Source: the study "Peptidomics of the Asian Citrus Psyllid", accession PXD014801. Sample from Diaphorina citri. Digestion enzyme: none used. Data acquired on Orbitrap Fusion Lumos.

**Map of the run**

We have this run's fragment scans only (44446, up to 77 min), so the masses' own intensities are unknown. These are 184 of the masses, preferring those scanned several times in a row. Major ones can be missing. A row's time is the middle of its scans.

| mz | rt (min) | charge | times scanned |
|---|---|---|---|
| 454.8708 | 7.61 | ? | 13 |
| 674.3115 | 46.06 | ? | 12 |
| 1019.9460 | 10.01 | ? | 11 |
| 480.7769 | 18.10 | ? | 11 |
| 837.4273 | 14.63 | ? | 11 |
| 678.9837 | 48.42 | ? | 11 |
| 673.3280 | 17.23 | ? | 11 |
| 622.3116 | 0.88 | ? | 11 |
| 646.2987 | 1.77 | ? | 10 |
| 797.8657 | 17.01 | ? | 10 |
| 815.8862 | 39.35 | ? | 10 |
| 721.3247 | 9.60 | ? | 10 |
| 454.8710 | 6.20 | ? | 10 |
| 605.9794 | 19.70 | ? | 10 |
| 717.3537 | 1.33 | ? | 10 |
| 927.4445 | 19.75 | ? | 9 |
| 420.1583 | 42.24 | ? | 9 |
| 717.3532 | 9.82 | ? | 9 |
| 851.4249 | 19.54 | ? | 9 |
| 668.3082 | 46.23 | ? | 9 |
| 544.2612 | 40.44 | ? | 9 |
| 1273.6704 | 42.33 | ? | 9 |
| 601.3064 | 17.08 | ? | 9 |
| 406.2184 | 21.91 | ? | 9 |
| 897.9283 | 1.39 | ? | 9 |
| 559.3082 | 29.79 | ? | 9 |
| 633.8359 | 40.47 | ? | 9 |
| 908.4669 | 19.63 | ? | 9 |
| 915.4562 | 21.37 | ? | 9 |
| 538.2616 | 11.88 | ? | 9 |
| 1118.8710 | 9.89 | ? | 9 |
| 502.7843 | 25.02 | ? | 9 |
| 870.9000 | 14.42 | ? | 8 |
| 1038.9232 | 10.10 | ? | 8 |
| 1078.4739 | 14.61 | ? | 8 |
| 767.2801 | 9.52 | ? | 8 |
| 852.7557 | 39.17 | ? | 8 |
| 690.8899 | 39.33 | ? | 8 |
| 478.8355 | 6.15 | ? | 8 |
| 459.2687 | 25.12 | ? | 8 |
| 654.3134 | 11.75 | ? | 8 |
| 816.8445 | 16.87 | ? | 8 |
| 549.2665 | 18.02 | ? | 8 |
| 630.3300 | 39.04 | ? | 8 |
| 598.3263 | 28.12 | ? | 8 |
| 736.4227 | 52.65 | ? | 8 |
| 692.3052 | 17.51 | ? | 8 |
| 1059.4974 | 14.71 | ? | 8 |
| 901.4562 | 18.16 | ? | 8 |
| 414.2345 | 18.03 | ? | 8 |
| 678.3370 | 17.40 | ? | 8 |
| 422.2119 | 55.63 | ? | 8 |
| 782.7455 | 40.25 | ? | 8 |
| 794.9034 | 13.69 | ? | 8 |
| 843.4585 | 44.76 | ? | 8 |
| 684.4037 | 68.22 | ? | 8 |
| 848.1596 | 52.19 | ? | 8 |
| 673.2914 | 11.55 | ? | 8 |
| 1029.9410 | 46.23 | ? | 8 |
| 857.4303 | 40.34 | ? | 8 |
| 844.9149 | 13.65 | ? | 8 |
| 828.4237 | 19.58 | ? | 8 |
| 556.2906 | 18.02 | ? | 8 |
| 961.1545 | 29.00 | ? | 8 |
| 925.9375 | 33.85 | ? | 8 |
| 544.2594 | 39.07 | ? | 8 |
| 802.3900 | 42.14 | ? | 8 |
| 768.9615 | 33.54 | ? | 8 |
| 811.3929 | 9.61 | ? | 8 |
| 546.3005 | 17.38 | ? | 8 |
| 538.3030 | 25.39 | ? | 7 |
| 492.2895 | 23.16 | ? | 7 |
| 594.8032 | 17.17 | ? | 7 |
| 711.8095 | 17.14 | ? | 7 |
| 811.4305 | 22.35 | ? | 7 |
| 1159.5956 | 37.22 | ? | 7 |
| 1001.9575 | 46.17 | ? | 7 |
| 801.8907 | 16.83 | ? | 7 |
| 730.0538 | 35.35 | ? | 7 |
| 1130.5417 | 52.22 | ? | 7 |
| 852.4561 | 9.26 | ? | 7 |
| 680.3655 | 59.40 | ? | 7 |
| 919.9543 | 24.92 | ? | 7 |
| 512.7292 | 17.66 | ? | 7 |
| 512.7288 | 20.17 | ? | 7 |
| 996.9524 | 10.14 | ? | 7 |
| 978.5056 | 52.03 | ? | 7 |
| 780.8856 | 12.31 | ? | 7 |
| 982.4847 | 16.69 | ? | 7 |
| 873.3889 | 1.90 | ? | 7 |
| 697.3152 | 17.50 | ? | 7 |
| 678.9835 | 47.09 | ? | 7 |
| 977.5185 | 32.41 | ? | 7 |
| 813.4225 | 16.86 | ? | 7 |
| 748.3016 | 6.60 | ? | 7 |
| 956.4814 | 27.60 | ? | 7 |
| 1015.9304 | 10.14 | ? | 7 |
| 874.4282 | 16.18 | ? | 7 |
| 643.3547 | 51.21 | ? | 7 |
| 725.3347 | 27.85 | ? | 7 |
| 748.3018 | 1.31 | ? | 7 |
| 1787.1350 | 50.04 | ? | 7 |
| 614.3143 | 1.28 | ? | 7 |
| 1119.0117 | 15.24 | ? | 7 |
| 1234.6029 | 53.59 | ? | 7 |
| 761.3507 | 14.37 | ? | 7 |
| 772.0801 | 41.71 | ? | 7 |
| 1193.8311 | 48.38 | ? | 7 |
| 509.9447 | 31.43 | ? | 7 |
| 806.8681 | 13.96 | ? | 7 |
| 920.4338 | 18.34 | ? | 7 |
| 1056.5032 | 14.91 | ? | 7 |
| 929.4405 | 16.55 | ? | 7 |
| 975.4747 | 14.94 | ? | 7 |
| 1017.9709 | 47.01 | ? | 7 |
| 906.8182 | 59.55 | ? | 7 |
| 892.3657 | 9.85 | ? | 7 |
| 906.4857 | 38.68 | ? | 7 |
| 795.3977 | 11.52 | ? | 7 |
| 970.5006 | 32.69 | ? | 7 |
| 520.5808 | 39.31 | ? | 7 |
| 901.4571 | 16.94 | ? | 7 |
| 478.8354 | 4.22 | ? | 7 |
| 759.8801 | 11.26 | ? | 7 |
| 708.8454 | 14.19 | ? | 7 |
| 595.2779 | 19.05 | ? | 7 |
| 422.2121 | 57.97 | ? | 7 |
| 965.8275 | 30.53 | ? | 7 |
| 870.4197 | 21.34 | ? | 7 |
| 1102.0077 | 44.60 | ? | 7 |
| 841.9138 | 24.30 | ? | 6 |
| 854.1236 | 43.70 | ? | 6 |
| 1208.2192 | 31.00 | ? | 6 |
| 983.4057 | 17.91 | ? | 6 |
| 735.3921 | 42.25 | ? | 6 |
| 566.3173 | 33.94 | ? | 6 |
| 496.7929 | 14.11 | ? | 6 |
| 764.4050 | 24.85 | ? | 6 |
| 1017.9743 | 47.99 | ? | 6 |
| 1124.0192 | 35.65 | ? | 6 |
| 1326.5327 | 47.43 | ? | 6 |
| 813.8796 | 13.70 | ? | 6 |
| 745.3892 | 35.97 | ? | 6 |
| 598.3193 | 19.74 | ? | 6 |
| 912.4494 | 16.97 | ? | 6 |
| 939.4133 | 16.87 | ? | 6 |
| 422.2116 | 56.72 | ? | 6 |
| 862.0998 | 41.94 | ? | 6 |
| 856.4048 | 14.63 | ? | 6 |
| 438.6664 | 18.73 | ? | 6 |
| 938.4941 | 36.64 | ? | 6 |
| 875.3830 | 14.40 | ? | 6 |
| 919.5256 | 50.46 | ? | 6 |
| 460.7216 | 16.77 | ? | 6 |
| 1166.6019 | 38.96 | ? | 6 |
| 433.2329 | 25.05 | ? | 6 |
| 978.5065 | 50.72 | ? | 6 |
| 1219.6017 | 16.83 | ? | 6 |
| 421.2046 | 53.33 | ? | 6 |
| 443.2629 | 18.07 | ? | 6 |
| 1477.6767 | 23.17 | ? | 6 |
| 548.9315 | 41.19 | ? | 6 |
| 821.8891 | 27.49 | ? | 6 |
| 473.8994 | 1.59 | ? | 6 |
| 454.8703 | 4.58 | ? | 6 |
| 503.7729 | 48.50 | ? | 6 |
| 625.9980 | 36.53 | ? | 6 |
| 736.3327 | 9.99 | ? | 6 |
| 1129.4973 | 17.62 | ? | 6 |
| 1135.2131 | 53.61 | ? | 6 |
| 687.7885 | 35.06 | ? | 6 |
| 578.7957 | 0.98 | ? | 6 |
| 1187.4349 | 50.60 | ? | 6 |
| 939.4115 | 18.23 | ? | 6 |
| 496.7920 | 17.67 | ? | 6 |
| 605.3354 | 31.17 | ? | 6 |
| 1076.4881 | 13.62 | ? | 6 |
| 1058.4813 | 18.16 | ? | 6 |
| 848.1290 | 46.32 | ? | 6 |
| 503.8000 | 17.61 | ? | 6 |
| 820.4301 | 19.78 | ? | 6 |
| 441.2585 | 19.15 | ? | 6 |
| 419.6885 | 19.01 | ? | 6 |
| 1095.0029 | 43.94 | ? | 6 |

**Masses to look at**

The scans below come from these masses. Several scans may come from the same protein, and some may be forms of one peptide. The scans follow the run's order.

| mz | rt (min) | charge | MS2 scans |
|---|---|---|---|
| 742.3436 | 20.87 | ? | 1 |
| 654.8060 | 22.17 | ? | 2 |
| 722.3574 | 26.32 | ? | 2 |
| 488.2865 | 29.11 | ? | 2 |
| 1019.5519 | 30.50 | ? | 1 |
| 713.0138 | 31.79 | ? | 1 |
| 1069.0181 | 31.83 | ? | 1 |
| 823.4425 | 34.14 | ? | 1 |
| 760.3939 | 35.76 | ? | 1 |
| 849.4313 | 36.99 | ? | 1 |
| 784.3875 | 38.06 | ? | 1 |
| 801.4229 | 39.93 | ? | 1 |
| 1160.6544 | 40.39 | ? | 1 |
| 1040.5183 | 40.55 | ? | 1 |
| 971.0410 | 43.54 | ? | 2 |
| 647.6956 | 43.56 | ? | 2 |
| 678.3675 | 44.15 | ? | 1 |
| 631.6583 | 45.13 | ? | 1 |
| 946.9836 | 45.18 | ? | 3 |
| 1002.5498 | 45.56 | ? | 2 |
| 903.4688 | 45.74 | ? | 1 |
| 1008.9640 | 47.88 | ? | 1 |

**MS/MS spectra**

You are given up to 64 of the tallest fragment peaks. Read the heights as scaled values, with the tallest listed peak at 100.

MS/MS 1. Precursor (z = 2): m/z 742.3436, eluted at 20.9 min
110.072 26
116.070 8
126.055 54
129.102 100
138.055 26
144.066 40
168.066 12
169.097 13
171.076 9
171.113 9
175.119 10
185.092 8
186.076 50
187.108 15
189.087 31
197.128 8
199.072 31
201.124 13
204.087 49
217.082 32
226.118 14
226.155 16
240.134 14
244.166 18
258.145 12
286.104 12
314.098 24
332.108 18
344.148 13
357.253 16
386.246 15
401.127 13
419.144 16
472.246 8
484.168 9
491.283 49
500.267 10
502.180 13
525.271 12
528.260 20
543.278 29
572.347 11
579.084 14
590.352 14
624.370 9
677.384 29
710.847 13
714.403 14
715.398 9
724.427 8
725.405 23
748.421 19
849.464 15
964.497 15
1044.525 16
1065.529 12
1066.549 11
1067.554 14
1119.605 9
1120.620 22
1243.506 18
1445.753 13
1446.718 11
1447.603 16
Shortlist: {"DTDSTDTASVKSGLS": "99%"}
Peak labels: [(189.09, "a2"), (199.07, "b2-H2O"), (201.12, "y2-H2O"), (217.08, "b2"), (258.15, "y3-H2O"), (314.10, "b3-H2O"), (332.11, "b3"), (401.13, "b4-H2O"), (419.14, "b4"), (491.28, "y5"), (502.18, "b5-H2O"), (572.35, "y6-H2O"), (590.35, "y6"), (677.38, "y7"), (748.42, "y8"), (849.46, "y9"), (964.50, "y10")]

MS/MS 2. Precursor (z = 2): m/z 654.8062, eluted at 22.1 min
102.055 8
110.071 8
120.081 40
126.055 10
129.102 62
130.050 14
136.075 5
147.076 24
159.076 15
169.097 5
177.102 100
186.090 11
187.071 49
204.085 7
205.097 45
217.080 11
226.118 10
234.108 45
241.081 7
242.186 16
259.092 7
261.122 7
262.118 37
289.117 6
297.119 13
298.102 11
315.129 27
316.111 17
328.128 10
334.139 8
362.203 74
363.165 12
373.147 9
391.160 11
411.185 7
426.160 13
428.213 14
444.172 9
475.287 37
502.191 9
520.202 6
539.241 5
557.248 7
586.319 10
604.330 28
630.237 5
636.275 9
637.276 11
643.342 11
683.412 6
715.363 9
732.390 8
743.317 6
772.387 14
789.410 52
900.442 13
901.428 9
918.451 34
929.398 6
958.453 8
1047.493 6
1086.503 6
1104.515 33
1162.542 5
Shortlist: {"GFGEEGQELKSQ": "99%"}
Peak labels: [(102.06, "Imm-E"), (120.08, "Imm-F"), (130.05, "y1-NH3"), (147.08, "y1"), (159.08, "internal GE-CO"), (177.10, "a2"), (187.07, "internal GE"), (205.10, "b2"), (217.08, "y2-NH3"), (234.11, "y2"), (241.08, "internal EE-H2O"), (242.19, "internal LK"), (259.09, "internal EE"), (262.12, "b3"), (297.12, "internal EGQ-H2O"), (298.10, "internal GEE-H2O"), (315.13, "internal EGQ"), (316.11, "internal GEE"), (334.14, "internal FGE"), (362.20, "y3"), (363.17, "a4"), (373.15, "b4-H2O"), (391.16, "b4"), (428.21, "internal GQEL"), (444.17, "internal EEGQ"), (475.29, "y4"), (502.19, "b5-H2O"), (520.20, "b5"), (586.32, "y5-H2O"), (604.33, "y5"), (715.36, "y6-NH3"), (732.39, "y6"), (772.39, "y7-NH3"), (789.41, "y7"), (900.44, "y8-H2O"), (901.43, "y8-NH3"), (918.45, "y8"), (929.40, "b9-H2O"), (1047.49, "y9"), (1086.50, "y10-H2O"), (1104.52, "y10"), (1162.54, "b11")]

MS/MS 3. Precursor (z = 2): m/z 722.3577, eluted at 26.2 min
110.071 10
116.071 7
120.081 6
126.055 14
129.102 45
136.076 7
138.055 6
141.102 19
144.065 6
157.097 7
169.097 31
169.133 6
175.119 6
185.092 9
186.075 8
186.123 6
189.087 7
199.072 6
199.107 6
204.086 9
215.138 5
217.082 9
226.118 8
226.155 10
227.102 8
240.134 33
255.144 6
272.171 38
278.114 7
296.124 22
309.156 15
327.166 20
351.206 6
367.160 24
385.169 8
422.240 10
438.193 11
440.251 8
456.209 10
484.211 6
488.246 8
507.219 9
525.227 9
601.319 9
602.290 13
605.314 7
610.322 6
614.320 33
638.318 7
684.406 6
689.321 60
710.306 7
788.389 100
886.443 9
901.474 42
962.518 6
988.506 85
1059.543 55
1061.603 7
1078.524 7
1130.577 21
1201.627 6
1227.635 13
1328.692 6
Shortlist: {"ESPAASIVSNSEPR": "99%"}
Peak labels: [(141.10, "internal PA-CO"), (157.10, "internal SP-CO"), (169.10, "internal PA"), (175.12, "y1"), (185.09, "internal SP"), (189.09, "a2"), (199.07, "b2-H2O"), (199.11, "internal EP-CO"), (217.08, "b2"), (227.10, "internal EP"), (240.13, "internal PAA"), (255.14, "y2-NH3"), (272.17, "y2"), (296.12, "b3-H2O"), (327.17, "internal SPAA"), (367.16, "b4-H2O"), (385.17, "b4"), (440.25, "internal PAASI"), (456.21, "b5"), (488.25, "y4"), (525.23, "b6-H2O"), (602.29, "y5"), (605.31, "y12-H2O^2"), (614.32, "y12^2"), (638.32, "b7-H2O"), (689.32, "y6"), (788.39, "y7"), (901.47, "y8"), (988.51, "y9"), (1059.54, "y10"), (1130.58, "y11"), (1227.64, "y12")]

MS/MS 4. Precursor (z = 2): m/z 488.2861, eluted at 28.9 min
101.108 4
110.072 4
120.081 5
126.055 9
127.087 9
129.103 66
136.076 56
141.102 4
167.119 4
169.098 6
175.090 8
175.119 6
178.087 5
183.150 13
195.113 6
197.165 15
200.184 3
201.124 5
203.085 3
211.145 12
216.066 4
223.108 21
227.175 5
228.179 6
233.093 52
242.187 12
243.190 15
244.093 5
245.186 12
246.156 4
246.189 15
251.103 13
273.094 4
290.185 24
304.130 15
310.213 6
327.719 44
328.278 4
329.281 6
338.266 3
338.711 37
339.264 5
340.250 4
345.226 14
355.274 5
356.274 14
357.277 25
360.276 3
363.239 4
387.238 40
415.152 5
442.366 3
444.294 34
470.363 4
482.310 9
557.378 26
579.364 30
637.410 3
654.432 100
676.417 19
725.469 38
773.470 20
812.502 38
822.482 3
Shortlist: {"YSAPLVVAR": "99%"}
Peak labels: [(136.08, "Imm-Y"), (141.10, "internal AP-CO"), (169.10, "internal AP"), (175.12, "y1"), (183.15, "internal PL-CO"), (211.15, "internal PL"), (223.11, "a2"), (233.09, "b2-H2O"), (246.16, "y2"), (251.10, "b2"), (304.13, "b3-H2O"), (310.21, "internal PLV"), (327.72, "y6^2"), (345.23, "y3"), (363.24, "y7^2"), (444.29, "y4"), (557.38, "y5"), (637.41, "y6-NH3"), (654.43, "y6"), (725.47, "y7"), (812.50, "y8")]

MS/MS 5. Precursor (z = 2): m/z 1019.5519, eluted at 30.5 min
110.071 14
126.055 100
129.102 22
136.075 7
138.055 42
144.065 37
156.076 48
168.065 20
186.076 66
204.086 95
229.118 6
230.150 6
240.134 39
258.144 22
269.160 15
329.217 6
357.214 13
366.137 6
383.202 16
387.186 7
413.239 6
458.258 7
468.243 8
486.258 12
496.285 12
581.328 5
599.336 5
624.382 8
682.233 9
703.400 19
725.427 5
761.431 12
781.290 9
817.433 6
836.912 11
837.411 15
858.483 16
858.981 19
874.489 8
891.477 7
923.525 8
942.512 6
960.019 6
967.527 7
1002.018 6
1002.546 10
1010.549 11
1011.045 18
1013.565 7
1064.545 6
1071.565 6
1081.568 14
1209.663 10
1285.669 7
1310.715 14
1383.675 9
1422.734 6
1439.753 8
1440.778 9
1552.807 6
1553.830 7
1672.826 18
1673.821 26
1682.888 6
Shortlist: {"GSLVELETKNNQTKLNLH": "99%"}
Peak labels: [(110.07, "Imm-H"), (156.08, "y1"), (230.15, "a3"), (240.13, "b3-H2O"), (258.14, "b3"), (269.16, "y2"), (329.22, "a4"), (357.21, "b4"), (383.20, "y3"), (458.26, "a5"), (468.24, "b5-H2O"), (486.26, "b5"), (496.29, "y4"), (581.33, "b6-H2O"), (599.34, "b6"), (624.38, "y5"), (725.43, "y6"), (967.53, "y8"), (1010.55, "precursor-H2O^2"), (1011.05, "precursor-NH3^2"), (1064.55, "y9-NH3"), (1071.57, "b10"), (1081.57, "y9"), (1209.66, "y10"), (1310.72, "y11"), (1422.73, "y12-NH3"), (1439.75, "y12")]

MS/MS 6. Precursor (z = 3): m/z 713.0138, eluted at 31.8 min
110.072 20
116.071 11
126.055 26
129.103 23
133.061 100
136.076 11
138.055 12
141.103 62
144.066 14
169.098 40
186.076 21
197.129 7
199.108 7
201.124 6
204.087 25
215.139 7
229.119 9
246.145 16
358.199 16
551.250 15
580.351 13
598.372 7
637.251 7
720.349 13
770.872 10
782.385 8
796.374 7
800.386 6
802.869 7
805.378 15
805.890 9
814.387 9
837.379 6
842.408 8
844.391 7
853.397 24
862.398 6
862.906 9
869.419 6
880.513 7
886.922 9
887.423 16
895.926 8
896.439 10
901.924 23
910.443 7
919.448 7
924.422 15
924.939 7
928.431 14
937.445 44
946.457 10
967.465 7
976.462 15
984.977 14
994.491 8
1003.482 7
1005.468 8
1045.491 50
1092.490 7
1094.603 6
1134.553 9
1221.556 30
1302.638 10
Shortlist: {"APPTADHDSISPLHTSYTLN": "99%"}
Peak labels: [(110.07, "Imm-H"), (133.06, "y1"), (136.08, "Imm-Y"), (141.10, "a2"), (169.10, "b2"), (197.13, "internal TL-H2O"), (199.11, "internal PT"), (201.12, "internal SI"), (215.14, "internal TL"), (229.12, "y2-NH3"), (246.15, "y2"), (720.35, "b14^2"), (770.87, "b15^2"), (805.38, "b16-H2O^2"), (814.39, "b16^2"), (886.92, "b17-H2O^2"), (887.42, "b17-H2O^2 M+1"), (895.93, "b17^2"), (937.45, "b18-H2O^2"), (946.46, "b18^2"), (976.46, "y18-NH3^2"), (984.98, "y18^2"), (1005.47, "b10"), (1092.49, "b11"), (1302.64, "b13")]

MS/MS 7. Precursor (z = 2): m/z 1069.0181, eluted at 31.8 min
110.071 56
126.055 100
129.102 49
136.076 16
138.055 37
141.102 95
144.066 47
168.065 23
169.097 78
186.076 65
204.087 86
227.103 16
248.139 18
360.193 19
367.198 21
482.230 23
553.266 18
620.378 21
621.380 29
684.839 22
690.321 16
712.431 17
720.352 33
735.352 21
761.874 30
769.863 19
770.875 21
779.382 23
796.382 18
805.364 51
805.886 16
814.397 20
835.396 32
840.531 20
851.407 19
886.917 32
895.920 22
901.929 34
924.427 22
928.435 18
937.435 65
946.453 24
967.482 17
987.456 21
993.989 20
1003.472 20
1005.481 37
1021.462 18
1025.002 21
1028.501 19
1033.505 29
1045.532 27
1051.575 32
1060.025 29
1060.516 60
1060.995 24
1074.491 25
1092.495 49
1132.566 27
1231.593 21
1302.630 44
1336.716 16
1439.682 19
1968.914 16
The same neutral mass as scan 6, in a different charge state and at about the same time. Shared peaks include scan 6's b10, b11, b13, b14^2, b15^2, b16^2, b17^2 and b18^2.
Shortlist: {"APPTADHDSISPLHTSYTLN": "99%"}
Peak labels: [(110.07, "Imm-H"), (136.08, "Imm-Y"), (141.10, "a2"), (169.10, "b2"), (248.14, "b3-H2O"), (367.20, "b4"), (553.27, "b6"), (690.32, "b7"), (720.35, "b14^2"), (761.87, "b15-H2O^2"), (770.88, "b15^2"), (814.40, "b16^2"), (835.40, "y7"), (886.92, "b17-H2O^2"), (895.92, "b17^2"), (937.44, "b18-H2O^2"), (946.45, "b18^2"), (987.46, "b10-H2O"), (993.99, "b19-H2O^2"), (1005.48, "b10"), (1028.50, "y9-NH3"), (1033.51, "y19^2"), (1045.53, "y9"), (1060.03, "precursor-H2O^2"), (1060.52, "precursor-NH3^2"), (1074.49, "b11-H2O"), (1092.50, "b11"), (1132.57, "y10"), (1302.63, "b13"), (1439.68, "b14"), (1968.91, "y18")]

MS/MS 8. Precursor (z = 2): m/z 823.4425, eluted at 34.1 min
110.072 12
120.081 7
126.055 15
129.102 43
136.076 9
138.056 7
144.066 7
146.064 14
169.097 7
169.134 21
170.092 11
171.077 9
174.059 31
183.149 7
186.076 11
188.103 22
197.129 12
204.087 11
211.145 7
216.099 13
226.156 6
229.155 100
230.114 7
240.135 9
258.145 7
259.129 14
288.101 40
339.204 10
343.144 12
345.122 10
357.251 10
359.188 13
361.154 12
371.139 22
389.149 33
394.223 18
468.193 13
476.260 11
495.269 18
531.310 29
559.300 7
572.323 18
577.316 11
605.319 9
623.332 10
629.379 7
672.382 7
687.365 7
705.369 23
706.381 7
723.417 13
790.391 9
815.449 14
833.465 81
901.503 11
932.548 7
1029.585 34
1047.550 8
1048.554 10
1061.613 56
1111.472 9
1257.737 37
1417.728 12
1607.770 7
Shortlist: {"[Acetyl]-MNTPVPIQHTQKPL": "99%"}
Peak labels: [(110.07, "Imm-H"), (146.06, "a1"), (169.13, "internal PV-CO"), (174.06, "b1"), (188.10, "internal NT-CO"), (197.13, "internal PV"), (211.15, "y2-H2O"), (216.10, "internal NT"), (226.16, "internal KP"), (229.16, "y2"), (230.11, "internal TQ"), (288.10, "b2"), (339.20, "internal PIQ"), (357.25, "y3"), (361.15, "a3"), (371.14, "b3-H2O"), (389.15, "b3"), (468.19, "b4-H2O"), (476.26, "internal PIQH"), (495.27, "internal HTQK"), (531.31, "y9^2"), (672.38, "internal PVPIQH"), (705.37, "internal PIQHTQ"), (723.42, "y6"), (833.47, "y7-H2O"), (1061.61, "y9"), (1257.74, "y11"), (1417.73, "b12")]

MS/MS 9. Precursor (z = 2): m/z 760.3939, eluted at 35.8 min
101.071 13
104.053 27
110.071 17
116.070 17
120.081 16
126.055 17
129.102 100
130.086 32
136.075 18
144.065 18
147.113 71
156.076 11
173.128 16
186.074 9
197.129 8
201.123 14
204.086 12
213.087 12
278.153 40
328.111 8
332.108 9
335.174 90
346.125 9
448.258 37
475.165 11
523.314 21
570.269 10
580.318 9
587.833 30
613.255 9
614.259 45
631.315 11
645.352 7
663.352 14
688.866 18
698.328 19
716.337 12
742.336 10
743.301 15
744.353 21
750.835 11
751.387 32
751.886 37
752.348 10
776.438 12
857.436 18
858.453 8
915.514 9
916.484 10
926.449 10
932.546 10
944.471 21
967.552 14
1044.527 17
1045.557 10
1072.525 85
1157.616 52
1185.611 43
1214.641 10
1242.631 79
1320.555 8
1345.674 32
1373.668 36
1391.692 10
Shortlist: {"[Acetyl]-TSDELRLSQIGMK": "99%"}
Peak labels: [(101.07, "Imm-Q"), (104.05, "Imm-M"), (116.07, "a1"), (129.10, "y1-H2O"), (130.09, "y1-NH3"), (144.07, "b1"), (147.11, "y1"), (173.13, "internal LS-CO"), (201.12, "internal LS"), (213.09, "b2-H2O"), (278.15, "y2"), (328.11, "b3-H2O"), (332.11, "internal SDE"), (335.17, "y3"), (346.13, "b3"), (448.26, "y4"), (475.17, "b4"), (523.31, "y9^2"), (587.83, "y10^2"), (645.35, "y11^2"), (663.35, "y6"), (688.87, "y12^2"), (744.35, "b6"), (751.39, "precursor-H2O^2"), (751.89, "precursor-NH3^2"), (776.44, "y7"), (857.44, "b7"), (915.51, "y8-NH3"), (926.45, "b8-H2O"), (932.55, "y8"), (944.47, "b8"), (1044.53, "a9"), (1072.53, "b9"), (1157.62, "a10"), (1185.61, "b10"), (1214.64, "a11"), (1242.63, "b11"), (1345.67, "a12"), (1373.67, "b12")]

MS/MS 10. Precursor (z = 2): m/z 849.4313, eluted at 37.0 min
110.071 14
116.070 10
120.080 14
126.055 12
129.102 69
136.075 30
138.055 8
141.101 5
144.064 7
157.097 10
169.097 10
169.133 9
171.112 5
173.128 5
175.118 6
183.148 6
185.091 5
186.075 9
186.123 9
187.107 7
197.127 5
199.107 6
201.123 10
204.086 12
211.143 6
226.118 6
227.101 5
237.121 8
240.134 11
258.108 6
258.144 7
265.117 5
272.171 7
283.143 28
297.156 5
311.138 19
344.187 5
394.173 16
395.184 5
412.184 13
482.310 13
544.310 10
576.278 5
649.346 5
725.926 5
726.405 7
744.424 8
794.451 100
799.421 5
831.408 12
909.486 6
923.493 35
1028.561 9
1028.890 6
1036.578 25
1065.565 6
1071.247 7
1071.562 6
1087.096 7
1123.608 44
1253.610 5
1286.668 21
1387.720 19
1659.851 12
Shortlist: {"YFTYSLEPSQPLPR": "99%"}
Peak labels: [(120.08, "Imm-F"), (136.08, "Imm-Y"), (157.10, "internal PS-CO"), (173.13, "internal SL-CO"), (175.12, "y1"), (183.15, "internal PL-CO"), (185.09, "internal PS"), (199.11, "internal EP-CO"), (201.12, "internal SL"), (211.14, "internal PL"), (226.12, "internal QP"), (227.10, "internal EP"), (237.12, "internal TY-CO"), (265.12, "internal TY"), (272.17, "y2"), (283.14, "a2"), (311.14, "b2"), (394.17, "b3-H2O"), (412.18, "b3"), (482.31, "y4"), (794.45, "y7"), (923.49, "y8"), (1036.58, "y9"), (1123.61, "y10"), (1286.67, "y11"), (1387.72, "y12")]

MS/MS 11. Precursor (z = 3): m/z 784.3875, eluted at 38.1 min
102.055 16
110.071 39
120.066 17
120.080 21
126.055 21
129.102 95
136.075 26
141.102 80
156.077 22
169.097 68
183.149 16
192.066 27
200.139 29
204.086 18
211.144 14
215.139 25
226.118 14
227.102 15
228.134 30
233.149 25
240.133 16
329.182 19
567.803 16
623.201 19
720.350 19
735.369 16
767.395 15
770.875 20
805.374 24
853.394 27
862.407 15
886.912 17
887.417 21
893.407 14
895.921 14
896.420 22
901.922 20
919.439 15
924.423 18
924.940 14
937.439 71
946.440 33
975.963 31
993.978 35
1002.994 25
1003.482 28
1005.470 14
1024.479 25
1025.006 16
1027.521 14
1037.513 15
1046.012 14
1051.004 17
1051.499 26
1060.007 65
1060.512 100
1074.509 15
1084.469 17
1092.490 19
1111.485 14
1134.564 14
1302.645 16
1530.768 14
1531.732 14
Compared with scan 7, the neutral mass is about 214.12 Da heavier. Recurring here: that scan's b2, b10, b11, b13, b14^2, b15^2, b17^2 and b18^2.
Shortlist: {"APPTADHDSISPLHTSYTLNLT": "99%"}
Peak labels: [(102.06, "y1-H2O"), (110.07, "Imm-H"), (120.07, "y1"), (136.08, "Imm-Y"), (141.10, "a2"), (169.10, "b2"), (183.15, "internal PL-CO"), (200.14, "internal LN-CO"), (211.14, "internal PL"), (215.14, "y2-H2O"), (228.13, "internal LN"), (233.15, "y2"), (329.18, "y3-H2O"), (720.35, "b14^2"), (770.88, "b15^2"), (805.37, "b16-H2O^2"), (886.91, "b17-H2O^2"), (887.42, "b17-H2O^2 M+1"), (895.92, "b17^2"), (896.42, "b17^2 M+1"), (937.44, "b18-H2O^2"), (946.44, "b18^2"), (993.98, "b19-H2O^2"), (1002.99, "b19^2"), (1005.47, "b10"), (1051.00, "b20-H2O^2"), (1051.50, "b20-NH3^2"), (1060.01, "b20^2"), (1060.51, "b20^2 M+1"), (1092.49, "b11"), (1302.65, "b13")]

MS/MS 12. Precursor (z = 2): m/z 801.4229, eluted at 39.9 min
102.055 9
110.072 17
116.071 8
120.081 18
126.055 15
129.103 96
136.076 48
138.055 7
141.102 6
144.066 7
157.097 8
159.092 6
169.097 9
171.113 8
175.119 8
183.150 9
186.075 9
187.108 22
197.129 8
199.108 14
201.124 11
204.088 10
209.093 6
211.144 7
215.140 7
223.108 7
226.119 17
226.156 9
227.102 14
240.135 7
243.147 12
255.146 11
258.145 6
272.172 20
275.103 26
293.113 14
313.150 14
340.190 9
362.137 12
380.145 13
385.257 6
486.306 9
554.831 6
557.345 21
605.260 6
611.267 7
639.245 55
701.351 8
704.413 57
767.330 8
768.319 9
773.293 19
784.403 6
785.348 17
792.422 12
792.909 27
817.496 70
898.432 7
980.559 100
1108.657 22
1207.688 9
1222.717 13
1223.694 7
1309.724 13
Shortlist: {"[Acetyl]-SYSNKYIFATLPR": "99%"}
Peak labels: [(102.06, "a1"), (120.08, "Imm-F"), (136.08, "Imm-Y"), (175.12, "y1"), (183.15, "internal LP-CO"), (197.13, "internal TL-H2O"), (211.14, "internal LP"), (215.14, "internal TL"), (243.15, "internal NK"), (255.15, "y2-NH3"), (272.17, "y2"), (275.10, "b2-H2O"), (293.11, "b2"), (362.14, "b3-H2O"), (380.15, "b3"), (385.26, "y3"), (486.31, "y4"), (554.83, "y9^2"), (557.35, "y5"), (605.26, "b5-NH3"), (704.41, "y6"), (767.33, "b6-H2O"), (768.32, "b6-NH3"), (785.35, "b6"), (792.42, "precursor-H2O^2"), (792.91, "precursor-NH3^2"), (817.50, "y7"), (898.43, "b7"), (980.56, "y8"), (1108.66, "y9"), (1309.72, "y11")]

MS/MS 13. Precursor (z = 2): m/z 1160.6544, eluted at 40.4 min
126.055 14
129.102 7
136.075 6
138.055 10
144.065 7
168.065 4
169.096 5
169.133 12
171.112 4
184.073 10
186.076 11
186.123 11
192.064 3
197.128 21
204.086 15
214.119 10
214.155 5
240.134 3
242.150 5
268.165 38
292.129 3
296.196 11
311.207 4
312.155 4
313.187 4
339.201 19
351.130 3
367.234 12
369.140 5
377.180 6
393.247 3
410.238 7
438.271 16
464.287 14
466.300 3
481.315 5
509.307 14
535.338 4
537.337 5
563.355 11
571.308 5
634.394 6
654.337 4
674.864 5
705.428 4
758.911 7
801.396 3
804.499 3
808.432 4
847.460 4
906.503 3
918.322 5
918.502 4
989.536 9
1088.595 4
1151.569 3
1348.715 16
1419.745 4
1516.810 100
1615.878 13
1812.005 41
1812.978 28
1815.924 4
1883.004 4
Shortlist: {"AVAPVAPVVPAPYVAATSSQVVAR": "99%"}
Peak labels: [(136.08, "Imm-Y"), (169.10, "internal AP"), (169.13, "internal PV-CO"), (171.11, "b2"), (197.13, "internal PV"), (214.16, "a3"), (242.15, "b3"), (268.17, "internal VAP"), (296.20, "internal PVV"), (311.21, "a4"), (339.20, "b4"), (367.23, "internal VAPV"), (393.25, "internal PVVP"), (438.27, "b5"), (464.29, "internal PVAPV"), (481.32, "a6"), (509.31, "b6"), (563.36, "internal PVAPVV"), (674.86, "y13^2"), (705.43, "b8"), (758.91, "y15^2"), (804.50, "b9"), (808.43, "y16^2"), (847.46, "y8"), (906.50, "y18^2"), (918.50, "y9"), (989.54, "y10"), (1088.60, "y11"), (1348.72, "y13"), (1419.75, "y14"), (1516.81, "y15"), (1615.88, "y16"), (1812.01, "y18"), (1883.00, "y19")]

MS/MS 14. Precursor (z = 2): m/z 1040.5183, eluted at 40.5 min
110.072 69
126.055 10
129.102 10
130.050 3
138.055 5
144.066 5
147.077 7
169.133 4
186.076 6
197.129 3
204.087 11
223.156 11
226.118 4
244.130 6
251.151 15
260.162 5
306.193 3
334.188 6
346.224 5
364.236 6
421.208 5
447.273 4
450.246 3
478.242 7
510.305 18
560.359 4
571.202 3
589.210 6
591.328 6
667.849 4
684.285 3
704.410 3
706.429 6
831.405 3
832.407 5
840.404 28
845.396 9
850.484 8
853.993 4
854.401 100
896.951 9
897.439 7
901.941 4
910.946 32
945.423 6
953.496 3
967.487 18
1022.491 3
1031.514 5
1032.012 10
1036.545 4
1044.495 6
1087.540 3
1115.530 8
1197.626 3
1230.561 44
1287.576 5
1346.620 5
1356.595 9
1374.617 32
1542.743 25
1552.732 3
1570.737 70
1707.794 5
Shortlist: {"[Acetyl]-SEDNTLSRVADGSPVHILQ": "99%"}
Peak labels: [(110.07, "Imm-H"), (130.05, "b1"), (147.08, "y1"), (169.13, "internal PV-CO"), (197.13, "internal PV"), (223.16, "internal HI-CO"), (251.15, "internal HI"), (260.16, "y2"), (334.19, "internal PVH"), (364.24, "internal HIL"), (447.27, "internal PVHI"), (510.31, "y4"), (560.36, "internal PVHIL"), (571.20, "b5-H2O"), (589.21, "b5"), (684.29, "b6-H2O"), (706.43, "y6"), (845.40, "b16-H2O^2"), (850.48, "y8"), (854.40, "b16^2"), (901.94, "b17-H2O^2"), (910.95, "b17^2"), (945.42, "b8"), (967.49, "b18^2"), (1031.51, "precursor-H2O^2"), (1032.01, "precursor-NH3^2"), (1036.55, "y10"), (1044.50, "b9"), (1087.54, "a10"), (1115.53, "b10"), (1230.56, "b11"), (1287.58, "b12"), (1346.62, "a13"), (1356.60, "b13-H2O"), (1374.62, "b13"), (1542.74, "a15"), (1552.73, "b15-H2O"), (1570.74, "b15"), (1707.79, "b16")]

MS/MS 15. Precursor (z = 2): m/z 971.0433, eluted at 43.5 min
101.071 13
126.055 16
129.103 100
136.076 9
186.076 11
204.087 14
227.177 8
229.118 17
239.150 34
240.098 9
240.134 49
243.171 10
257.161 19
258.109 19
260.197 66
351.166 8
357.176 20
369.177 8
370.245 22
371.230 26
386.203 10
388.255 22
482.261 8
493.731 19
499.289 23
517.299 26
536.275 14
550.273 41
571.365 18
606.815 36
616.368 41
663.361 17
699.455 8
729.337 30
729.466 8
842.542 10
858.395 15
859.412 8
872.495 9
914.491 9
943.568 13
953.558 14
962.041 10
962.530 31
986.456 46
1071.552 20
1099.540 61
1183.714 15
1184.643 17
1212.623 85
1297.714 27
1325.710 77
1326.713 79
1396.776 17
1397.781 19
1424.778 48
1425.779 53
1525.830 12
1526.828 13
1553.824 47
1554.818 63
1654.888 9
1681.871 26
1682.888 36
Shortlist: {"GVSDRVDEQILIVEQKL": "90%"}
Peak labels: [(101.07, "Imm-Q"), (129.10, "a2"), (227.18, "internal IL"), (229.12, "internal VE"), (240.10, "internal EQ-H2O"), (243.17, "y2-NH3"), (257.16, "internal QK"), (258.11, "internal EQ"), (260.20, "y2"), (357.18, "internal VEQ"), (370.25, "y3-H2O"), (371.23, "y3-NH3"), (386.20, "internal EQK"), (388.26, "y3"), (493.73, "b9^2"), (499.29, "y4-H2O"), (517.30, "y4"), (550.27, "b10^2"), (606.82, "b11^2"), (616.37, "y5"), (663.36, "b12^2"), (842.54, "y7"), (858.40, "b8"), (962.04, "precursor-H2O^2"), (962.53, "precursor-NH3^2"), (986.46, "b9"), (1071.55, "a10"), (1099.54, "b10"), (1212.62, "b11"), (1297.71, "a12"), (1325.71, "b12"), (1326.71, "b12 M+1"), (1396.78, "a13"), (1397.78, "a13 M+1"), (1424.78, "b13"), (1425.78, "b13 M+1"), (1525.83, "a14"), (1526.83, "a14 M+1"), (1553.82, "b14"), (1554.82, "b14 M+1"), (1681.87, "b15"), (1682.89, "b15 M+1")]

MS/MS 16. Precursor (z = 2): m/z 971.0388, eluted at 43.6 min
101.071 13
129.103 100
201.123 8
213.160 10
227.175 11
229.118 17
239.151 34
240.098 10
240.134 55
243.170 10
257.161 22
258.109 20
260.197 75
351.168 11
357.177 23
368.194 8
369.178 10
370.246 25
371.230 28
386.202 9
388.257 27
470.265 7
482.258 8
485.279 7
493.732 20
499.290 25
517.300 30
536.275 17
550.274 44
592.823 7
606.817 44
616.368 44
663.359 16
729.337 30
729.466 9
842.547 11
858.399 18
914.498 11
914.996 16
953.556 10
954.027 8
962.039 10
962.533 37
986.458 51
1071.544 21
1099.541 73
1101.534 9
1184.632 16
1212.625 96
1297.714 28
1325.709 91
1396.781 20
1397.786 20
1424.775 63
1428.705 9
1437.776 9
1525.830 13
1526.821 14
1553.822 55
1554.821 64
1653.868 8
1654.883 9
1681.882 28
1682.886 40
The same precursor as scan 15 and at about the same time. Shared peaks include scan 15's b12^2, b13, b14, b15, y2, y3, y4 and y5.
Shortlist: {"GVSDRVDEQILIVEQKL": "99%"}
Peak labels: [(101.07, "Imm-Q"), (129.10, "a2"), (201.12, "internal VE-CO"), (213.16, "internal IV"), (227.18, "internal IL"), (229.12, "internal VE"), (240.10, "internal EQ-H2O"), (243.17, "y2-NH3"), (257.16, "internal QK"), (258.11, "internal EQ"), (260.20, "y2"), (357.18, "internal VEQ"), (368.19, "internal EQK-H2O"), (370.25, "y3-H2O"), (371.23, "y3-NH3"), (386.20, "internal EQK"), (388.26, "y3"), (470.27, "internal IVEQ"), (493.73, "b9^2"), (499.29, "y4-H2O"), (517.30, "y4"), (550.27, "b10^2"), (606.82, "b11^2"), (616.37, "y5"), (663.36, "b12^2"), (858.40, "b8"), (962.04, "precursor-H2O^2"), (962.53, "precursor-NH3^2"), (986.46, "b9"), (1071.54, "a10"), (1099.54, "b10"), (1184.63, "a11"), (1212.63, "b11"), (1297.71, "a12"), (1325.71, "b12"), (1396.78, "a13"), (1397.79, "a13 M+1"), (1424.78, "b13"), (1525.83, "a14"), (1526.82, "a14 M+1"), (1553.82, "b14"), (1554.82, "b14 M+1"), (1681.88, "b15"), (1682.89, "b15 M+1")]

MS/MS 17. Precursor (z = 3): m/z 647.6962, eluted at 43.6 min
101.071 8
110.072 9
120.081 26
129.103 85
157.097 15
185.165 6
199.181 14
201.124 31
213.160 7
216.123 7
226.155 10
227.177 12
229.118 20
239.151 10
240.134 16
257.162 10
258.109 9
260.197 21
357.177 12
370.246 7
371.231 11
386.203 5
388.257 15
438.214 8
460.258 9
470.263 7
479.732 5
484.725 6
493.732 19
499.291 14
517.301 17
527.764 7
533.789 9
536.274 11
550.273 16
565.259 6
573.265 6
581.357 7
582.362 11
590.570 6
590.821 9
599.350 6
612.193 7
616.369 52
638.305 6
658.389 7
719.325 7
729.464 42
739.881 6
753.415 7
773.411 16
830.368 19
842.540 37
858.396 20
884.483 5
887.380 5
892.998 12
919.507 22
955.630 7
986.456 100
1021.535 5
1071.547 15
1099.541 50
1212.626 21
The same neutral mass as scan 16, at another charge and at about the same time. The peaks in common include scan 16's b9^2, b10, b10^2, b11, y2, y3, y4 and y5.
Shortlist: {"GVSDRVDEQILIVEQKL": "99%"}
Peak labels: [(101.07, "Imm-Q"), (129.10, "a2"), (157.10, "b2"), (185.17, "internal IV-CO"), (199.18, "internal IL-CO"), (201.12, "internal VE-CO"), (213.16, "internal IV"), (227.18, "internal IL"), (229.12, "internal VE"), (257.16, "internal QK"), (258.11, "internal EQ"), (260.20, "y2"), (357.18, "internal VEQ"), (370.25, "y3-H2O"), (371.23, "y3-NH3"), (386.20, "internal EQK"), (388.26, "y3"), (470.26, "internal IVEQ"), (484.73, "b9-H2O^2"), (493.73, "b9^2"), (499.29, "y4-H2O"), (517.30, "y4"), (550.27, "b10^2"), (616.37, "y5"), (842.54, "y7"), (858.40, "b8"), (884.48, "y15-NH3^2"), (893.00, "y15^2"), (955.63, "y8"), (986.46, "b9"), (1071.55, "a10"), (1099.54, "b10"), (1212.63, "b11")]

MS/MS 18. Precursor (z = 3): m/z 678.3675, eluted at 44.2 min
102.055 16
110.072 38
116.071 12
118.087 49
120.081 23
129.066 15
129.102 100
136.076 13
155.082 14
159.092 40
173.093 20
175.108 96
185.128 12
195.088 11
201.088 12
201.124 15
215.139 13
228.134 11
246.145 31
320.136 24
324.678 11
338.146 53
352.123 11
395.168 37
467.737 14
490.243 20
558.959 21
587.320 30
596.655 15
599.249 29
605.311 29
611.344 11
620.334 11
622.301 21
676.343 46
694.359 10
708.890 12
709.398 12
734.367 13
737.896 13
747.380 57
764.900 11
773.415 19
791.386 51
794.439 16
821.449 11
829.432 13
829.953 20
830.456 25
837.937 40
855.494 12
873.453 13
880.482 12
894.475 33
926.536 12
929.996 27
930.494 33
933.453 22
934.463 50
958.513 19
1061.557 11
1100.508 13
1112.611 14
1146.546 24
Shortlist: {"AEHGPLAAWKKVQEELAGV": "99%"}
Peak labels: [(102.06, "Imm-E"), (110.07, "Imm-H"), (118.09, "y1"), (129.07, "internal AG"), (155.08, "internal GP"), (159.09, "Imm-W"), (173.09, "a2"), (175.11, "y2"), (185.13, "internal LA"), (195.09, "internal HG"), (201.09, "b2"), (228.13, "y3-H2O"), (246.15, "y3"), (320.14, "b3-H2O"), (338.15, "b3"), (395.17, "b4"), (605.31, "b6"), (676.34, "b7"), (708.89, "b13^2"), (709.40, "b13^2 M+1"), (747.38, "b8"), (764.90, "b14-NH3^2"), (773.42, "b14^2"), (829.43, "b15-NH3^2"), (837.94, "b15^2"), (894.48, "b16^2"), (930.00, "b17^2"), (930.49, "b17^2 M+1"), (933.45, "b9"), (958.51, "b18^2"), (1061.56, "b10")]

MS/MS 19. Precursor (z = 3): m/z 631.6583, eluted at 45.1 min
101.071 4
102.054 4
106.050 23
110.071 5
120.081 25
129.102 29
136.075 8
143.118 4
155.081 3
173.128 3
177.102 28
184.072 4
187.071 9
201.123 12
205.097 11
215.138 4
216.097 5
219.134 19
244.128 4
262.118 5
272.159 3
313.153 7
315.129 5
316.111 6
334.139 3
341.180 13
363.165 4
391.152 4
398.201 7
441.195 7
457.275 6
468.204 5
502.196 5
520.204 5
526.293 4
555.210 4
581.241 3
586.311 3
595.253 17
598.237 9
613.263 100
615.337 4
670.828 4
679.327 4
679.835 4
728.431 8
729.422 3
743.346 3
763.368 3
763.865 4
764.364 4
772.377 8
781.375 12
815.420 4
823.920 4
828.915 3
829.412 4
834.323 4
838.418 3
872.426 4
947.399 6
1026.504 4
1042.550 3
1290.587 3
Against scan 2, the neutral mass is about 584.36 Da heavier. Recurring here: scan 2's b2, b3 and b5.
Shortlist: {"GFGEEGQELKSQLTGLLS": "99%"}
Peak labels: [(101.07, "Imm-Q"), (102.05, "Imm-E"), (106.05, "y1"), (120.08, "Imm-F"), (177.10, "a2"), (201.12, "y2-H2O"), (205.10, "b2"), (219.13, "y2"), (262.12, "b3"), (272.16, "internal LTG"), (315.13, "internal EGQ"), (316.11, "internal GEE"), (334.14, "internal FGE"), (457.28, "internal LKSQ"), (502.20, "b5-H2O"), (520.20, "b5"), (772.38, "b15-H2O^2"), (781.38, "b15^2"), (828.92, "b16-H2O^2"), (829.41, "b16-NH3^2"), (834.32, "b8"), (947.40, "b9"), (1290.59, "b12")]

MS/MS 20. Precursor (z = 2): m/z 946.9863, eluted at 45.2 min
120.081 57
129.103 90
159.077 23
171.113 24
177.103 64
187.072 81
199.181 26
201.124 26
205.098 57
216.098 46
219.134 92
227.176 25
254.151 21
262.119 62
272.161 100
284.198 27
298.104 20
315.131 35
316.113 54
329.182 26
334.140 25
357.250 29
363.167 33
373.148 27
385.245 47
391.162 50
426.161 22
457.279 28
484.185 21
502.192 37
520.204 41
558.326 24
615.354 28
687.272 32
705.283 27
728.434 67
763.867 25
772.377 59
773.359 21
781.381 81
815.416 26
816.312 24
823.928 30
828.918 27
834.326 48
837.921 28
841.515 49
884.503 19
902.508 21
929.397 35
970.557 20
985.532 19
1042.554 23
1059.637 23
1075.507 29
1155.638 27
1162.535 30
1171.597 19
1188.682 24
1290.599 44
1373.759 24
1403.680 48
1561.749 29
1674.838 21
The same neutral mass as scan 19, in a different charge state and at about the same time. The peaks in common include scan 19's b2, b3, b5, b8, b12, b15^2 and y2.
Shortlist: {"GFGEEGQELKSQLTGLLS": "99%"}
Peak labels: [(120.08, "Imm-F"), (159.08, "internal TG"), (171.11, "internal GL"), (177.10, "a2"), (187.07, "internal GE"), (199.18, "internal LL-CO"), (201.12, "y2-H2O"), (205.10, "b2"), (216.10, "internal SQ"), (219.13, "y2"), (227.18, "internal LL"), (254.15, "internal LTG-H2O"), (262.12, "b3"), (272.16, "internal LTG"), (284.20, "internal GLL"), (298.10, "internal GEE-H2O"), (315.13, "internal EGQ"), (316.11, "internal GEE"), (329.18, "internal SQL"), (334.14, "internal FGE"), (363.17, "a4"), (373.15, "b4-H2O"), (385.25, "internal LTGL"), (391.16, "b4"), (457.28, "internal LKSQ"), (502.19, "b5-H2O"), (520.20, "b5"), (687.27, "b7-H2O"), (705.28, "b7"), (772.38, "b15-H2O^2"), (781.38, "b15^2"), (816.31, "b8-H2O"), (828.92, "b16-H2O^2"), (834.33, "b8"), (837.92, "b16^2"), (929.40, "b9-H2O"), (1059.64, "y10"), (1075.51, "b10"), (1162.54, "b11"), (1188.68, "y11"), (1290.60, "b12"), (1373.76, "y13"), (1403.68, "b13"), (1561.75, "b15"), (1674.84, "b16")]

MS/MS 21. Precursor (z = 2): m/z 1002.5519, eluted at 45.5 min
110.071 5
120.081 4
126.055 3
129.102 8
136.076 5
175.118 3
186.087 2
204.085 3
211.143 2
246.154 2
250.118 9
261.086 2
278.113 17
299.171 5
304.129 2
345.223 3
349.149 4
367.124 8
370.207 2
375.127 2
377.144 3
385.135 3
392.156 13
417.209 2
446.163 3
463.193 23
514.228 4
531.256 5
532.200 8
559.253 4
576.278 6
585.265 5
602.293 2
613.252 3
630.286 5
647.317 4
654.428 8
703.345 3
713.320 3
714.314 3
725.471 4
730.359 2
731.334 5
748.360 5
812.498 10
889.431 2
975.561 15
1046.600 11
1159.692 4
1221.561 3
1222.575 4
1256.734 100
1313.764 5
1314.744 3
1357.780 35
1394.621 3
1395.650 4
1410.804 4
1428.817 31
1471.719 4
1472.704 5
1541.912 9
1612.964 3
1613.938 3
Against scan 4, the neutral mass is about 1028.53 Da heavier. Shared peaks include that scan's y1, y2, y3, y6, y7 and y8.
Shortlist: {"NYNALATPLAYSAPLVVAR": "99%"}
Peak labels: [(136.08, "Imm-Y"), (175.12, "y1"), (186.09, "internal NA"), (211.14, "internal PL"), (246.15, "y2"), (250.12, "a2"), (261.09, "b2-NH3"), (278.11, "b2"), (299.17, "internal NAL"), (345.22, "y3"), (349.15, "internal YNA"), (370.21, "internal NALA"), (375.13, "b3-NH3"), (392.16, "b3"), (446.16, "b4-NH3"), (463.19, "b4"), (559.25, "b5-NH3"), (576.28, "b5"), (630.29, "b6-NH3"), (647.32, "b6"), (654.43, "y6"), (725.47, "y7"), (731.33, "b7-NH3"), (748.36, "b7"), (812.50, "y8"), (975.56, "y9"), (1046.60, "y10"), (1159.69, "y11"), (1256.73, "y12"), (1357.78, "y13"), (1410.80, "y14-H2O"), (1428.82, "y14"), (1541.91, "y15")]

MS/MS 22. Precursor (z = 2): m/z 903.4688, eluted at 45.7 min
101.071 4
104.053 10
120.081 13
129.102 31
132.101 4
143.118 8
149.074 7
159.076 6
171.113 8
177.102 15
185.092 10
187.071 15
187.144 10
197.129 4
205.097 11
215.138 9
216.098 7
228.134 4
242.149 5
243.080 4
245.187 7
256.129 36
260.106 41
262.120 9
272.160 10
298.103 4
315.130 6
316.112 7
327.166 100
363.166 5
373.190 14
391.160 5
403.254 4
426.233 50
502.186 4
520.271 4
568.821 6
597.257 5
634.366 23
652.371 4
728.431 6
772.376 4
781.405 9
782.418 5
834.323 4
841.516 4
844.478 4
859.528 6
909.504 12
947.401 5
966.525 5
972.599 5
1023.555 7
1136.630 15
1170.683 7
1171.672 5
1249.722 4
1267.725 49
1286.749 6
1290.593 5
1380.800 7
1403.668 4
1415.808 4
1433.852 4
Against scan 19, the neutral mass is about 87.03 Da lighter. Shared peaks include scan 19's b2, b3, b8, b9 and b12. Shifted by that mass: that scan's y2 to 132.10 (y1 here).
Shortlist: {"GFGEEGQELKSQLTGLL": "99%"}
Peak labels: [(101.07, "Imm-Q"), (120.08, "Imm-F"), (132.10, "y1"), (177.10, "a2"), (205.10, "b2"), (245.19, "y2"), (262.12, "b3"), (363.17, "a4"), (391.16, "b4"), (403.25, "y4"), (502.19, "b5-H2O"), (772.38, "b15-H2O^2"), (834.32, "b8"), (841.52, "y8-H2O"), (859.53, "y8"), (947.40, "b9"), (972.60, "y9"), (1286.75, "y12"), (1290.59, "b12"), (1403.67, "b13")]

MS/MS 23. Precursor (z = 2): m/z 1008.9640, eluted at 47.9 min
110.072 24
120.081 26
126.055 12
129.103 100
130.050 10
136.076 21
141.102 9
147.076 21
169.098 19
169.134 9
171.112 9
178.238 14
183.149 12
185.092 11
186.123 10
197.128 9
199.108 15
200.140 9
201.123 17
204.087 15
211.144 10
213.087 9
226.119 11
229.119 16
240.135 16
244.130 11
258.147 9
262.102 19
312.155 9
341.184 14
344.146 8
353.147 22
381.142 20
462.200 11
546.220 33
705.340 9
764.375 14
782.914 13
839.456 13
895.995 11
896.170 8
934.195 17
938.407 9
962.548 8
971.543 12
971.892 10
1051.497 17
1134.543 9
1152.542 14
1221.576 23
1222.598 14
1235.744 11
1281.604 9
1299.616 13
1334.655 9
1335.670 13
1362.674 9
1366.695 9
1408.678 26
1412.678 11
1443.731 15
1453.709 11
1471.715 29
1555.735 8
Shortlist: {"TPVDSWDHLTFIDLDDQ": "99%"}
Peak labels: [(110.07, "Imm-H"), (120.08, "Imm-F"), (130.05, "y1-NH3"), (147.08, "y1"), (171.11, "a2"), (199.11, "b2"), (262.10, "y2"), (312.16, "internal PVD"), (344.15, "internal DLD"), (938.41, "b8"), (1051.50, "b9"), (1134.54, "b10-H2O"), (1152.54, "b10"), (1281.60, "b11-H2O"), (1299.62, "b11"), (1412.68, "b12")]

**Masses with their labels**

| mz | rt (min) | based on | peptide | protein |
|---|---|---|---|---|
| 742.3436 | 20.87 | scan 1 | DTDSTDTASVKSGLS | Microtubule-associated protein Jupiter-like isoform X1 (A0A1S3D041) |
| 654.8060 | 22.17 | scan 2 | GFGEEGQELKSQ | Calpain-A isoform X1 (A0A1S3D0P2) |
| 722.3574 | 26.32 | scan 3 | ESPAASIVSNSEPR | Microtubule-associated protein Jupiter-like isoform X1 (A0A1S3D041) |
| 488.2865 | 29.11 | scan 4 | YSAPLVVAR | Uncharacterized protein LOC103515194 (A0A1S4EIK0) |
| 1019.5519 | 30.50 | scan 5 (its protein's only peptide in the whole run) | GSLVELETKNNQTKLNLH | Dihydropteridine reductase (A0A3Q0IR64) (rests on one peptide) |
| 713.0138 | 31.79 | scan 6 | APPTADHDSISPLHTSYTLN | Ankyrin-3-like (A0A3Q0IL42) |
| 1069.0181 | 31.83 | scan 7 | APPTADHDSISPLHTSYTLN | Ankyrin-3-like (A0A3Q0IL42) |
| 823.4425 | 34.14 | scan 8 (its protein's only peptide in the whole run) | [Acetyl]-MNTPVPIQHTQKPL | Uncharacterized protein LOC113473310 (A0A3Q0JKB9) (rests on one peptide) |
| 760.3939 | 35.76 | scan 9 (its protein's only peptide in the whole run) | [Acetyl]-TSDELRLSQIGMK | Filamin-A-like (A0A1S4EMI2) (rests on one peptide) |
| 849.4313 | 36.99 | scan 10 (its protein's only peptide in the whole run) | YFTYSLEPSQPLPR | Uncharacterized protein LOC103508190 (A0A3Q0IQT6) (rests on one peptide) |
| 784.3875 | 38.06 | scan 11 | APPTADHDSISPLHTSYTLNLT | Ankyrin-3-like (A0A3Q0IL42) |
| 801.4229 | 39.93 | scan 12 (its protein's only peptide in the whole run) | [Acetyl]-SYSNKYIFATLPR | Actin-interacting protein 1 (A0A3Q0J2I3) (rests on one peptide) |
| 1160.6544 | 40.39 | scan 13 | AVAPVAPVVPAPYVAATSSQVVAR | Uncharacterized protein LOC103515194 (A0A1S4EIK0) |
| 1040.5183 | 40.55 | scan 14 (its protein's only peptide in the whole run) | [Acetyl]-SEDNTLSRVADGSPVHILQ | Gamma-secretase subunit PEN-2 (A0A1S3D5C1) (rests on one peptide) |
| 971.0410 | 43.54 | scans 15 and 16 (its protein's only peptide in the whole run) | GVSDRVDEQILIVEQKL | LOW QUALITY PROTEIN: uncharacterized protein LOC103513589 (A0A1S3DA04) (rests on one peptide) |
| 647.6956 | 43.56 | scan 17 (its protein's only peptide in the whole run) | GVSDRVDEQILIVEQKL | LOW QUALITY PROTEIN: uncharacterized protein LOC103513589 (A0A1S3DA04) (rests on one peptide) |
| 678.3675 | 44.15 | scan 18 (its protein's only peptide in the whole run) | AEHGPLAAWKKVQEELAGV | Large ribosomal subunit protein uL16 (A0A3Q0IWT8) (rests on one peptide) |
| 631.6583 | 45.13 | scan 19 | GFGEEGQELKSQLTGLLS | Calpain-A isoform X1 (A0A1S3D0P2) |
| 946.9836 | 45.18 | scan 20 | GFGEEGQELKSQLTGLLS | Calpain-A isoform X1 (A0A1S3D0P2) |
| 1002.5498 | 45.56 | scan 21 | NYNALATPLAYSAPLVVAR | Uncharacterized protein LOC103515194 (A0A1S4EIK0) |
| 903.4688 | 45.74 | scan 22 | GFGEEGQELKSQLTGLL | Calpain-A isoform X1 (A0A1S3D0P2) |
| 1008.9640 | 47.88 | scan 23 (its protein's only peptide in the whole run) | TPVDSWDHLTFIDLDDQ | Venom dipeptidyl peptidase 4 (A0A3Q0IYZ3) (rests on one peptide) |

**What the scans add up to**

- Scans 1 and 3: 2 peptides of Microtubule-associated protein Jupiter-like isoform X1 (LOC103508654, A0A1S3D041). These scans cover residues 62-76 and 92-105 of its 124 residues.
- Scans 2, 19, 20 and 22: 3 peptides of Calpain-A isoform X1 (LOC103508959, A0A1S3D0P2). These scans cover residues 2-19 of its 794 residues.
- Scans 4, 13 and 21: 3 peptides of Uncharacterized protein LOC103515194 (LOC103515194, A0A1S4EIK0). These scans cover residues 42-84 of its 100 residues.
- Scans 6, 7 and 11: 2 peptides of Ankyrin-3-like (LOC103505993, A0A3Q0IL42). These scans cover residues 661-682 of its 2708 residues.